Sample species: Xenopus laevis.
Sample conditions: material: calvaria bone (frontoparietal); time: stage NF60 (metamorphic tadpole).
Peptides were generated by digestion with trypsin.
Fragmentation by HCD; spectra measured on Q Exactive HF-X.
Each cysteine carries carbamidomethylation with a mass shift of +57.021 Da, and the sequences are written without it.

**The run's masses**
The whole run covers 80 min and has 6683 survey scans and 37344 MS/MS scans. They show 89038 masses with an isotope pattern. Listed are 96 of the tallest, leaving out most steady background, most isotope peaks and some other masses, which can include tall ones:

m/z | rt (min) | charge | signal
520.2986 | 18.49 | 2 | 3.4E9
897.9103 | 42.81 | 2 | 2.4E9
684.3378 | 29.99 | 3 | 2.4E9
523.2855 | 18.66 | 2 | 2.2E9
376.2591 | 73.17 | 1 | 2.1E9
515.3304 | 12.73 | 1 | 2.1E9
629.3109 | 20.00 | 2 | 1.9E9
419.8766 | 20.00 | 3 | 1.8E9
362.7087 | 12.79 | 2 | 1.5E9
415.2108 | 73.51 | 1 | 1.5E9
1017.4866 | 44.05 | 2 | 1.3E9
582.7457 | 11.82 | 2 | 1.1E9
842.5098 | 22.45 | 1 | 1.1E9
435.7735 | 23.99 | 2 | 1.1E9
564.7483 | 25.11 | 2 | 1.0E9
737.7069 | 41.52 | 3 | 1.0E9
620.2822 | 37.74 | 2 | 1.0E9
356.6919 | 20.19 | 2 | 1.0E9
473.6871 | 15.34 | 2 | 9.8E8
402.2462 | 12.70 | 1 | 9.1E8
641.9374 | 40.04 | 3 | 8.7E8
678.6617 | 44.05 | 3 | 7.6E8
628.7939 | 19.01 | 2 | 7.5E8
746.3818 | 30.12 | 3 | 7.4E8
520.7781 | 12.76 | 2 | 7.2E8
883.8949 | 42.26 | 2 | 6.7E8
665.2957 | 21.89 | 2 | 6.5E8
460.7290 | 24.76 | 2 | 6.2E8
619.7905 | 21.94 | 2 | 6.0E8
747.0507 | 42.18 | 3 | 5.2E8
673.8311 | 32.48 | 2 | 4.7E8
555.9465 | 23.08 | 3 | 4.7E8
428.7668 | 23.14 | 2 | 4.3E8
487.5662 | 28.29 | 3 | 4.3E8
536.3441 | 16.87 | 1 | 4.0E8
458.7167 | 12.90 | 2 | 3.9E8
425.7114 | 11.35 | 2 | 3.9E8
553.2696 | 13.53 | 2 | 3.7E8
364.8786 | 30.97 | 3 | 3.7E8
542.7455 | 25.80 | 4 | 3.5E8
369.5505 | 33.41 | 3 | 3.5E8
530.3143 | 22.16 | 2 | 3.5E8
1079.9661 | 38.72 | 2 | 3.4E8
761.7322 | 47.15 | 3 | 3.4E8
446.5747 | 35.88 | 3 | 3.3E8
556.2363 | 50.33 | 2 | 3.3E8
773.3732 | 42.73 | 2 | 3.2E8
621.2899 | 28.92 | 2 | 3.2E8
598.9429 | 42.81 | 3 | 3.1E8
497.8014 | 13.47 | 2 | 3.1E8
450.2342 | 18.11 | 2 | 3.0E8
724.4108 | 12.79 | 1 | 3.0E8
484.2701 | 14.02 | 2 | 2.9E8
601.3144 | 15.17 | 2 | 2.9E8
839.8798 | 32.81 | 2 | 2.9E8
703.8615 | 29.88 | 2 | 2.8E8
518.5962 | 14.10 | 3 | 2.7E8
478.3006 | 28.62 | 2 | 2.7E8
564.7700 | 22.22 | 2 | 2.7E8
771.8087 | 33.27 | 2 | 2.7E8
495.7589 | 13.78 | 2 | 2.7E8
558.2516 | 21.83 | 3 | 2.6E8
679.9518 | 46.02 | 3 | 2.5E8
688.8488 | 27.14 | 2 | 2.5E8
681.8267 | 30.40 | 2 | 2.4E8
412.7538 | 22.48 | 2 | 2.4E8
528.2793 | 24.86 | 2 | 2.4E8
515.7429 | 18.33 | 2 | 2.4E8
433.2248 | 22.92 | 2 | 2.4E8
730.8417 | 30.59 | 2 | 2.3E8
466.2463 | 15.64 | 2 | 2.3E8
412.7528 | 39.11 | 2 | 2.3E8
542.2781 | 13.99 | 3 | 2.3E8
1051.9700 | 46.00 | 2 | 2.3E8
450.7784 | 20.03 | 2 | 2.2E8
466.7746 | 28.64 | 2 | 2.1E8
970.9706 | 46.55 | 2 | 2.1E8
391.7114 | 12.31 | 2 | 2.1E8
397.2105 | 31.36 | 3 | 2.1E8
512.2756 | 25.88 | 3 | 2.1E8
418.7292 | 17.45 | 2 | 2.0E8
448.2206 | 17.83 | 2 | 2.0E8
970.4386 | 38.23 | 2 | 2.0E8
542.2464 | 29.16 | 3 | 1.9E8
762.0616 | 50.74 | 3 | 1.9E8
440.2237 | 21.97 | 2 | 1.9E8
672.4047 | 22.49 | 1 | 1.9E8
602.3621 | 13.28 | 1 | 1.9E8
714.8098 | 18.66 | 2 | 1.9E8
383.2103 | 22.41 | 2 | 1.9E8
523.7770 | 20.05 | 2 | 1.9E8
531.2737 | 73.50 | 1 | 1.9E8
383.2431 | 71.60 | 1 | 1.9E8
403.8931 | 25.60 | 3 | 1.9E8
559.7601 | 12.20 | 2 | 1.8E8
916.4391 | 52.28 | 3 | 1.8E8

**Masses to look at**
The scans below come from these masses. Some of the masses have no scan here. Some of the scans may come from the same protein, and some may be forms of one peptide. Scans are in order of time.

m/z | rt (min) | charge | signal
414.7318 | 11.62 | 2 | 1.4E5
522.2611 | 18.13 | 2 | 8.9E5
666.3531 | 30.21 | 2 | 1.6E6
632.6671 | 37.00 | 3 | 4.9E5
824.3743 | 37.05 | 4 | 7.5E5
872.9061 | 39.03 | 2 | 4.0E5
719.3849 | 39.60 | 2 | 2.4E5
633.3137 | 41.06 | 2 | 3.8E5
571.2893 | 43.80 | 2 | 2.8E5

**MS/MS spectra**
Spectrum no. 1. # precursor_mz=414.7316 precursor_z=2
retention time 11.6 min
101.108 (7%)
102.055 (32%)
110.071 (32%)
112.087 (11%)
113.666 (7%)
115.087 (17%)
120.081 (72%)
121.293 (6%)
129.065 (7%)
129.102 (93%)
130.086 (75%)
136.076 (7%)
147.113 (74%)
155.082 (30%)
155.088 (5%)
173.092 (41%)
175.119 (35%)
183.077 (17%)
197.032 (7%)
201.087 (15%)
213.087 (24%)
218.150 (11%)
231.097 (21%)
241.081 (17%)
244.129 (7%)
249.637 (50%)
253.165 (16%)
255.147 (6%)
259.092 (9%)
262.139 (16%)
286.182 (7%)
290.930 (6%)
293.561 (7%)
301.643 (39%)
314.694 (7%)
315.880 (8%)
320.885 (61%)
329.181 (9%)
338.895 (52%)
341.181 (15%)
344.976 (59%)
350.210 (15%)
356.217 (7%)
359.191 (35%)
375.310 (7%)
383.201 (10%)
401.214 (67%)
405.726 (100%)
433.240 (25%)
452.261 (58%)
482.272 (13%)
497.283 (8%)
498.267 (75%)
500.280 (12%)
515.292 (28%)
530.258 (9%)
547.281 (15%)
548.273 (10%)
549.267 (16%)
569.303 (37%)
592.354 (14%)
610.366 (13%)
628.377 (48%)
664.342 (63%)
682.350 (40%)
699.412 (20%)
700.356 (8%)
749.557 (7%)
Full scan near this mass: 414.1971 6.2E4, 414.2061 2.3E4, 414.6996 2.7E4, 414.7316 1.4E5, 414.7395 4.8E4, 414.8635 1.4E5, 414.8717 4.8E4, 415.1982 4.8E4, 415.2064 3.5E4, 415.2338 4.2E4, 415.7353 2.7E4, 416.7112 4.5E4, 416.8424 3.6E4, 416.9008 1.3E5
Matched peaks: 147.113 y(1) +K, 262.139 y(2) +D, 359.191 y(3) +P, 515.292 y(4) +R, 628.377 y(5) +L, 314.694 y(5)^2, 699.412 y(6) +A, 350.210 y(6)^2, 201.087 b(2) +EA, 682.350 b(6), 129.102 y(1)-H2O, 130.086 y(1)-NH3, 244.129 y(2)-H2O, 341.181 y(3)-H2O, 497.283 y(4)-H2O, 498.267 y(4)-NH3, 249.637 y(4)-NH3^2, 610.366 y(5)-H2O, 183.077 b(2)-H2O, 452.261 b(4)-H2O, 664.342 b(6)-H2O, 102.055 a(1), 173.092 a(2), 405.726 p-H2O^2, 213.087 int(PD), 482.272 int(LRPD), 101.108 imm. K, 112.087 imm. R-NH3
Possible identities:
- EALRPDK [0.98]

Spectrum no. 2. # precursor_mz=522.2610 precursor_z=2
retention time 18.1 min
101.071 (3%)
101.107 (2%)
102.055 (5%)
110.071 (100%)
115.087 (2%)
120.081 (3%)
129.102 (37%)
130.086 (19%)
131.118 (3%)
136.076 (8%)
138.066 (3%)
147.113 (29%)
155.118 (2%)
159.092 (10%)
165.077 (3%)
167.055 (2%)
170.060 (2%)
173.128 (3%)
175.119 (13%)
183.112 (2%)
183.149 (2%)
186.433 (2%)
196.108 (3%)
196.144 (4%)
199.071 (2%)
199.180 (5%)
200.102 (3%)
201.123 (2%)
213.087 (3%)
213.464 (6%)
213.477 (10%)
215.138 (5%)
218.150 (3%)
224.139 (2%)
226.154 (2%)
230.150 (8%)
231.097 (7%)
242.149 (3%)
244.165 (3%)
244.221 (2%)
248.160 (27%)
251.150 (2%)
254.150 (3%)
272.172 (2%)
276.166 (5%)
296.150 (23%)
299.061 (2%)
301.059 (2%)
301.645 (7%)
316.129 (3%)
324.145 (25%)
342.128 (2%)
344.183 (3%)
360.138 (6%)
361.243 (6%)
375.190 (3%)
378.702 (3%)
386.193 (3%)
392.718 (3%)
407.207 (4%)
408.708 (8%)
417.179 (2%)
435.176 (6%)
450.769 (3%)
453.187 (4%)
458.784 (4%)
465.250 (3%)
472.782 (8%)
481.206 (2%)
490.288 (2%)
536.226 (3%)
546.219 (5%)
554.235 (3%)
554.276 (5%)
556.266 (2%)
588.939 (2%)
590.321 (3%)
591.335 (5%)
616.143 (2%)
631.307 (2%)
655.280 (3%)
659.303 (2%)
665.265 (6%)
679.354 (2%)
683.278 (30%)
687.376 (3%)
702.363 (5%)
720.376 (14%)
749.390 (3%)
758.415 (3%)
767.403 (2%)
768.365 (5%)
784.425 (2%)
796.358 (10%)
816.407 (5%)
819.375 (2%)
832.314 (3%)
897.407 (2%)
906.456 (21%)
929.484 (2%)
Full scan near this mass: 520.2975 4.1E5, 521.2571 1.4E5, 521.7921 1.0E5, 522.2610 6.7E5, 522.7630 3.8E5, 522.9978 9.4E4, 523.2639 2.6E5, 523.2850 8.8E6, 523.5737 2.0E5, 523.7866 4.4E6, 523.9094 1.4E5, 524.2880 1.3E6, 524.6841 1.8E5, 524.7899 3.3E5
Matched peaks: 147.113 y(1) +K, 248.160 y(2) +T, 361.243 y(3) +I, 490.288 y(4) +E, 591.335 y(5) +T, 720.376 y(6) +E, 906.456 y(7) +W, 324.145 b(2) +HW, 453.187 b(3) +E, 554.235 b(4) +T, 683.278 b(5) +E, 796.358 b(6) +I, 897.407 b(7) +T, 129.102 y(1)-H2O, 130.086 y(1)-NH3, 230.150 y(2)-H2O, 702.363 y(6)-H2O, 435.176 b(3)-H2O, 536.226 b(4)-H2O, 665.265 b(5)-H2O, 296.150 a(2), 655.280 a(5), 768.365 a(6), 213.087 int(ET-H2O), 215.138 int(IT), 231.097 int(ET), 316.129 int(WE), 342.128 int(ETE-H2O), 344.183 int(TEI), 360.138 int(ETE), 417.179 int(WET), 546.219 int(WETE), 101.107 imm. K, 102.055 imm. E, 110.071 imm. H, 159.092 imm. W
Possible identities:
- HWETEITK [0.99]

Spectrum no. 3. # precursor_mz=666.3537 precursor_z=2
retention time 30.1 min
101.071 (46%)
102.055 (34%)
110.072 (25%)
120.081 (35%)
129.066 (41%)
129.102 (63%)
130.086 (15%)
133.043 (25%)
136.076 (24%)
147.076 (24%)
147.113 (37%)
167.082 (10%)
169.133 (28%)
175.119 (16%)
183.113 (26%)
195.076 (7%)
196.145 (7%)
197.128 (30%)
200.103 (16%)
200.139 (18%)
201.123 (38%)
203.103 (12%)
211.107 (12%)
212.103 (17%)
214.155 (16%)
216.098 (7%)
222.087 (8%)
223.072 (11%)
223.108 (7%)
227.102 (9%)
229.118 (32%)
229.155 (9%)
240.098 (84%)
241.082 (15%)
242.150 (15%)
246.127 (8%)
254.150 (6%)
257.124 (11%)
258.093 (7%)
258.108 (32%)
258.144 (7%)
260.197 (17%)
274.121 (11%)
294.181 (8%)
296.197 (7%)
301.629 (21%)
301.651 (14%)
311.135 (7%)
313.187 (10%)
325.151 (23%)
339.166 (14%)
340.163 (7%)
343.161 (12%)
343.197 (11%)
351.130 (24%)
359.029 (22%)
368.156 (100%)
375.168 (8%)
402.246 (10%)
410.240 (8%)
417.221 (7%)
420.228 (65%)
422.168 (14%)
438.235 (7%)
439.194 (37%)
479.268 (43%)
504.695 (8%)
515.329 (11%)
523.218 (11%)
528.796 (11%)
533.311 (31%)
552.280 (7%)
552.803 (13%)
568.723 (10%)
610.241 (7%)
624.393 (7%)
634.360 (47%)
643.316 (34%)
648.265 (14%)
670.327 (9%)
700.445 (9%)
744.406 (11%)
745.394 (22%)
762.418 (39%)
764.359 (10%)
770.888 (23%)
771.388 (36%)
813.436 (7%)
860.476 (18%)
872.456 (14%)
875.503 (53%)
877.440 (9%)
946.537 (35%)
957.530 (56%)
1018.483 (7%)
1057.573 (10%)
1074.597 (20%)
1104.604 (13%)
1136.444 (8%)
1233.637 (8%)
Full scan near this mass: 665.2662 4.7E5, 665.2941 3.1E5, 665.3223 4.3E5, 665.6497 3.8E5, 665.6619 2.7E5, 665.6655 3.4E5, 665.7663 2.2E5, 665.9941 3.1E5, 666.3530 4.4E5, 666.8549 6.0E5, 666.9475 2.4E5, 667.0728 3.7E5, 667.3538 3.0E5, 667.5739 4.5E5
Matched peaks: 147.113 y(1) +K, 260.197 y(2) +L, 420.228 y(3) +C, 533.311 y(4) +I, 634.360 y(5) +T, 762.418 y(6) +Q, 875.503 y(7) +L, 946.537 y(8) +A, 1074.597 y(9) +Q, 258.108 b(2) +EQ, 129.102 y(1)-H2O, 130.086 y(1)-NH3, 744.406 y(6)-H2O, 745.394 y(6)-NH3, 1057.573 y(9)-NH3, 528.796 y(9)-H2O^2, 240.098 b(2)-H2O, 241.082 b(2)-NH3, 368.156 b(3)-H2O, 439.194 b(4)-H2O, 552.280 b(5)-H2O, 102.055 a(1), 313.187 int(QAL), 343.197 int(LQT), 375.168 int(TIC), 101.071 imm. Q, 133.043 imm. C(cam)
Possible identities:
- EQQALQTICLK [0.99]

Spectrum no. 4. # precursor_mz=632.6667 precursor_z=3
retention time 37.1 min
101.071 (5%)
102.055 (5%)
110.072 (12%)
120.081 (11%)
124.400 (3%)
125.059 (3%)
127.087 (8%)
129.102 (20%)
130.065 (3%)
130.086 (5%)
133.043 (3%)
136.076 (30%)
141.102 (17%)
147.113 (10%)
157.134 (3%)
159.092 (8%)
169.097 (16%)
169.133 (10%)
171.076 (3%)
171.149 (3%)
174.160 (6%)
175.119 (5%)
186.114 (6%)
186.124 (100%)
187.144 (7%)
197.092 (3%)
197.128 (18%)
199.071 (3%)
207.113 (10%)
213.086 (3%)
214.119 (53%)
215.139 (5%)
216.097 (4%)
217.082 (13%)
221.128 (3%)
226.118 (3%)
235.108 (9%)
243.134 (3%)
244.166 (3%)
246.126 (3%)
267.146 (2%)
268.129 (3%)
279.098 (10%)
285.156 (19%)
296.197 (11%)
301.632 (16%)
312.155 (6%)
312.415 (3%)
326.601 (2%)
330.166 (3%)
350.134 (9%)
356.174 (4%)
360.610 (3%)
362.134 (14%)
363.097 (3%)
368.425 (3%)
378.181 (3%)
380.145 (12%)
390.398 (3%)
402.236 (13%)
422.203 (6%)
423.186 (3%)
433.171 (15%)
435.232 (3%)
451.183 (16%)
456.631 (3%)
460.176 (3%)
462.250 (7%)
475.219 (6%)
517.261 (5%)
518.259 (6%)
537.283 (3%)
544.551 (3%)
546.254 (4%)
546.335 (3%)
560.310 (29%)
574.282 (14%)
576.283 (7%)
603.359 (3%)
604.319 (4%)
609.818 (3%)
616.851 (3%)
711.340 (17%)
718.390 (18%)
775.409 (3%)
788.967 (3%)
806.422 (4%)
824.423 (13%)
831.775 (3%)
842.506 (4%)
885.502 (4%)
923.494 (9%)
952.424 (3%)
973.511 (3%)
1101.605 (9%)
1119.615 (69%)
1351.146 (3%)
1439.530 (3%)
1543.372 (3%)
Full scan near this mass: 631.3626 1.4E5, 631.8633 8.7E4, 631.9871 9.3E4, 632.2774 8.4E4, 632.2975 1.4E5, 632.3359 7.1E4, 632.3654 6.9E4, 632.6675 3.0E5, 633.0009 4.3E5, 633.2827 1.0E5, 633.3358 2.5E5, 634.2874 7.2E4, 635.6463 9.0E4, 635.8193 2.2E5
Matched peaks: 147.113 y(1) +K, 402.236 y(4) +GPT, 517.261 y(5) +N(+0.98), 574.282 y(6) +G, 711.340 y(7) +H, 356.174 y(7)^2, 824.423 y(8) +I, 923.494 y(9) +V, 462.250 y(9)^2, 1119.615 y(11) +PV, 560.310 y(11)^2, 616.851 y(12)^2 +I, 806.422 y(15)^2 +YDT, 214.119 b(2) +NV, 285.156 b(3) +A, 129.102 y(1)-H2O, 130.086 y(1)-NH3, 1101.605 y(11)-H2O, 197.092 b(2)-NH3, 267.146 b(3)-H2O, 268.129 b(3)-NH3, 186.124 a(2), 169.133 int(PV-CO), 187.144 int(TI-CO), 197.128 int(PV), 199.071 int(DT-H2O), 207.113 int(AY-CO), 215.139 int(TI), 217.082 int(DT), 235.108 int(AY), 279.098 int(YD), 296.197 int(PVV), 312.155 int(DTI-H2O), 330.166 int(DTI), 350.134 int(AYD), 362.134 int(YDT-H2O), 380.145 int(YDT), 451.183 int(AYDT), 546.335 int(PVVIH), 603.359 int(PVVIHG), 110.072 imm. H, 136.076 imm. Y
Possible identities:
- NVAYDTIPVVIHGN(+0.98)GPTK [0.99]

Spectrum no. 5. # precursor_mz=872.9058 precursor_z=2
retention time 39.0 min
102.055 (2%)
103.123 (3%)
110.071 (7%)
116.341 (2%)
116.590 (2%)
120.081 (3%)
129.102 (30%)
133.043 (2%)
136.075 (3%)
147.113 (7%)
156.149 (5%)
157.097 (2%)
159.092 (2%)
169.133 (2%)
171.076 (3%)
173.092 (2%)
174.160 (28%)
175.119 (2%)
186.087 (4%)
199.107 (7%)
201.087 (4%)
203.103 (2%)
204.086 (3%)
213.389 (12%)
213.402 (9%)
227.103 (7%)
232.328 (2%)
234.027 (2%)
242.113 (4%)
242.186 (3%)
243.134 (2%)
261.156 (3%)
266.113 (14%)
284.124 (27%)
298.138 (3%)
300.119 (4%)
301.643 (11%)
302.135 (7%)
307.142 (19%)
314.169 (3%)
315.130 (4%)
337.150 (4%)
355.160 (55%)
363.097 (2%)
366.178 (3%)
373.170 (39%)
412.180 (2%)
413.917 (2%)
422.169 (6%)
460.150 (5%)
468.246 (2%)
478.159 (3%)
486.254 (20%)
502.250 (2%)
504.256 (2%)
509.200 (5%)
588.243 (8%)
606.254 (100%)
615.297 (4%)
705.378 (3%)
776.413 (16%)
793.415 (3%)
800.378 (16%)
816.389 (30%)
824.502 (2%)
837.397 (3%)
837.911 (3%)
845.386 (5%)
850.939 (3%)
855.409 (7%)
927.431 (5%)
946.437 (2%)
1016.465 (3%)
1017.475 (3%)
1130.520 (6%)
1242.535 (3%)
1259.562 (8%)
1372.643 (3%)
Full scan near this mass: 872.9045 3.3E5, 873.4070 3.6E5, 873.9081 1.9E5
Matched peaks: 147.113 y(1) +K, 307.142 y(2) +C, 422.169 y(3) +D, 509.200 y(4) +S, 606.254 y(5) +P, 816.389 y(7) +PI, 1016.465 y(9) +AE, 1130.520 y(10) +N, 1259.562 y(11) +E, 1372.643 y(12) +I, 201.087 b(2) +(+42.01)-AS, 302.135 b(3) +T, 373.170 b(4) +A, 486.254 b(5) +I, 615.297 b(6) +E, 800.378 b(8) +NA, 129.102 y(1)-H2O, 588.243 y(5)-H2O, 927.431 y(8)-H2O, 1242.535 y(11)-NH3, 284.124 b(3)-H2O, 355.160 b(4)-H2O, 468.246 b(5)-H2O, 173.092 a(2), 186.087 int(NA), 199.107 int(EP-CO), 227.103 int(EP), 243.134 int(IE), 298.138 int(AEP), 300.119 int(PSD), 314.169 int(AIE), 315.130 int(ENA), 363.097 int(SDC), 412.180 int(NAEP), 460.150 int(PSDC), 102.055 imm. E, 133.043 imm. C(cam), 1017.475 y(9) 13C
Possible identities:
- (+42.01)-ASTAIENAEPIPSDCK [0.99]

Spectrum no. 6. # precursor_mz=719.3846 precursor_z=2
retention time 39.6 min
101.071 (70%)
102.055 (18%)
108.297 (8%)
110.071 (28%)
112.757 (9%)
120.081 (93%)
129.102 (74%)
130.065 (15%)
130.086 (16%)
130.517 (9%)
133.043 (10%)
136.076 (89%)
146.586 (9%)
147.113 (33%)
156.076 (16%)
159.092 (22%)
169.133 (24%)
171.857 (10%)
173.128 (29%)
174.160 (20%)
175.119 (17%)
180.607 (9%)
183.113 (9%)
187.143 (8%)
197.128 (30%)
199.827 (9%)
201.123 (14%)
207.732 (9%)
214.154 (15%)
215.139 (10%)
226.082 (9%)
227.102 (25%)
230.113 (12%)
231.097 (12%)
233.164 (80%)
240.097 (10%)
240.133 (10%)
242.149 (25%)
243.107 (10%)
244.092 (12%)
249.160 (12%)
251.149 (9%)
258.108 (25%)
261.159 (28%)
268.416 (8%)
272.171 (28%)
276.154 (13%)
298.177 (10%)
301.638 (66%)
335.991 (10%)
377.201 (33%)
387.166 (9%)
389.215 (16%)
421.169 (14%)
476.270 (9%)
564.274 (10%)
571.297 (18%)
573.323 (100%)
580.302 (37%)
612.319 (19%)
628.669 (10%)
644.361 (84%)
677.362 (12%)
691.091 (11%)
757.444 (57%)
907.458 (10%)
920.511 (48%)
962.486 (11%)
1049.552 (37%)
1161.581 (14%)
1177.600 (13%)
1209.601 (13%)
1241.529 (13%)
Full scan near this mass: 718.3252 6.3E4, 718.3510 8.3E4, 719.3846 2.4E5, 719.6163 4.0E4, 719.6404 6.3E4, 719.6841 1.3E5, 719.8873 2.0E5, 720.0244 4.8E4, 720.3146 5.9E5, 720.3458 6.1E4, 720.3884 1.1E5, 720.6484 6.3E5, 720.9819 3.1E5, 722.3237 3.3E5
Matched peaks: 147.113 y(1) +K, 276.154 y(2) +E, 377.201 y(3) +T, 476.270 y(4) +V, 573.323 y(5) +P, 644.361 y(6) +A, 757.444 y(7) +I, 920.511 y(8) +Y, 1049.552 y(9) +E, 1177.600 y(10) +Q, 261.159 b(2) +FL, 389.215 b(3) +Q, 962.486 b(8), 129.102 y(1)-H2O, 130.086 y(1)-NH3, 580.302 y(10)-H2O^2, 233.164 a(2), 169.133 int(PV-CO), 173.128 int(VT-CO), 183.113 int(VT-H2O), 197.128 int(PV), 201.123 int(VT), 214.154 int(LQ-CO), 230.113 int(QE-CO), 231.097 int(TE), 240.097 int(QE-H2O), 242.149 int(LQ), 258.108 int(QE), 298.177 int(PVT), 421.169 int(QEY), 101.071 imm. Q, 102.055 imm. E, 120.081 imm. F, 136.076 imm. Y
Possible identities:
- FLQEYIAPVTEK [0.99]

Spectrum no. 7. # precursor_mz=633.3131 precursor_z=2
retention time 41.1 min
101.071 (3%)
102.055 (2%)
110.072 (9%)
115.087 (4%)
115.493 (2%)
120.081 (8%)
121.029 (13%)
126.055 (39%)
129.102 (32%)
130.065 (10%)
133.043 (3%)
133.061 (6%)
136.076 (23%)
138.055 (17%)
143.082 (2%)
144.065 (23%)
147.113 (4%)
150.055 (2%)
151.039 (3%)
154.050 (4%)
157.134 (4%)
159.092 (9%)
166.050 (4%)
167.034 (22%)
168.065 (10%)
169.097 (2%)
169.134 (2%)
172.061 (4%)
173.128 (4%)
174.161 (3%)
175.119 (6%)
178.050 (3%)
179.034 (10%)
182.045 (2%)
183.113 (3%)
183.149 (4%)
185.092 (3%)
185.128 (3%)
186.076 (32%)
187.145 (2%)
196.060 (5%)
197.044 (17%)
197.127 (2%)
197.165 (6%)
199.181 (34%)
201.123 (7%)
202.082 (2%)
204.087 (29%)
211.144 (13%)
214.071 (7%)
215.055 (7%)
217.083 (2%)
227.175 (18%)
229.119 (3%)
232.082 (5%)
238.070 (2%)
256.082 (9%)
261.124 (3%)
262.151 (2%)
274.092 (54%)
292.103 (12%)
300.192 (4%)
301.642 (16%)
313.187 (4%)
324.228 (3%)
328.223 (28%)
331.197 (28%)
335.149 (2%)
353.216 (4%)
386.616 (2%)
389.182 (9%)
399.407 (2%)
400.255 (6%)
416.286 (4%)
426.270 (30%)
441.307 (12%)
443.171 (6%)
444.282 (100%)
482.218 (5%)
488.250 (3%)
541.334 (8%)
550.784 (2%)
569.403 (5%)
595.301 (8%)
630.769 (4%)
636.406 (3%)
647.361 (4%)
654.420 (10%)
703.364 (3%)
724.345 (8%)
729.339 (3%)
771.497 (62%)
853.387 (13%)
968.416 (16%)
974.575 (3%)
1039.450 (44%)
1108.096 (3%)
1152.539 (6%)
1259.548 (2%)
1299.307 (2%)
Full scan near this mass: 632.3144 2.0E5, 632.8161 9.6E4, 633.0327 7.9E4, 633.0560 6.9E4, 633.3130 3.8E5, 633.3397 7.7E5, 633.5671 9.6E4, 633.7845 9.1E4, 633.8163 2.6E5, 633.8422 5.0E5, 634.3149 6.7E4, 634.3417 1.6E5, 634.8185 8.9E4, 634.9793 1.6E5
Matched peaks: 175.119 y(1) +R, 335.149 y(2) +C, 482.218 y(3) +F, 595.301 y(4) +L, 724.345 y(5) +E, 853.387 y(6) +E, 968.416 y(7) +D, 1039.450 y(8) +A, 1152.539 y(9) +L, 227.175 b(2) +LL, 199.181 a(2), 102.055 imm. E, 120.081 imm. F, 133.043 imm. C(cam)
Possible identities:
- LLADEELFCR [0.99]

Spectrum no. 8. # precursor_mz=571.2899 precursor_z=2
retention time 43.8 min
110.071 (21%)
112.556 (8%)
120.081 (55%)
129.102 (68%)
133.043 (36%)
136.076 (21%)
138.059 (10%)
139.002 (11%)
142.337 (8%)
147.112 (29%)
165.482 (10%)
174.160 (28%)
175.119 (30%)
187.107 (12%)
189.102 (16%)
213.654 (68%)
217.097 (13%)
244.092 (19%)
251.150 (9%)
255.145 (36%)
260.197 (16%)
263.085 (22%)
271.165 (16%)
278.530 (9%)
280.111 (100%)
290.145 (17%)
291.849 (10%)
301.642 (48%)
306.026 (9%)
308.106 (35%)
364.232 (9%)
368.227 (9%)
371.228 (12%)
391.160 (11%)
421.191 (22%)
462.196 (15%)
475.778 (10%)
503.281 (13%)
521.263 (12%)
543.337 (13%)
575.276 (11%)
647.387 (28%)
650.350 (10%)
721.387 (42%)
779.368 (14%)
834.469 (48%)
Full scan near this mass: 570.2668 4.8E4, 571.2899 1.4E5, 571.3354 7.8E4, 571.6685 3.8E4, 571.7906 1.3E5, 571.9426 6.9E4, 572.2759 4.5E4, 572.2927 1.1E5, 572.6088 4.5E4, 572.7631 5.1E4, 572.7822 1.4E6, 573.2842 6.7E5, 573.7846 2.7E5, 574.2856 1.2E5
Matched peaks: 147.112 y(1) +K, 260.197 y(2) +L, 503.281 y(4) +NE, 650.350 y(5) +F, 721.387 y(6) +A, 834.469 y(7) +L, 308.106 b(2) +CF, 421.191 b(3) +L, 129.102 y(1)-H2O, 371.228 y(3)-H2O, 133.043 a(1), 280.111 a(2), 391.160 int(FNE), 462.196 int(AFNE), 120.081 imm. F
Possible identities:
- CFLAFNELK [0.95]

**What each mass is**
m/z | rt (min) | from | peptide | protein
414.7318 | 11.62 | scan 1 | EALRPDK | plod3.L
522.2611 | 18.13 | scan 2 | HWETEITK | clec3b.L
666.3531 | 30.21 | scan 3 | EQQALQTICLK | clec3b.L
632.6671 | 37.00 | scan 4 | NVAYDTIPVVIHGN(+0.98)GPTK | plod3.L
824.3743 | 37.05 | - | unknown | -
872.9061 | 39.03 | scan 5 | (+42.01)-ASTAIENAEPIPSDCK | denr.S
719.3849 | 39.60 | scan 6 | FLQEYIAPVTEK | plod3.L
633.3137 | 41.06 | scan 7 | LLADEELFCR | pcsk9.L
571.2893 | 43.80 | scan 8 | CFLAFNELK | clec3b.L

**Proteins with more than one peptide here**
- Scans 1, 4 and 6: 3 peptides of procollagen-lysine 5-dioxygenase (plod3.L, Q7ZY90). These scans cover residues 26-32, 236-253 and 621-632 of its 733 residues.
- Scans 2, 3 and 8: 3 peptides of C-type lectin domain family 3 member B L homeolog precursor (clec3b.L, A2VDD6). These scans cover residues 59-69, 77-85 and 152-159 of its 198 residues.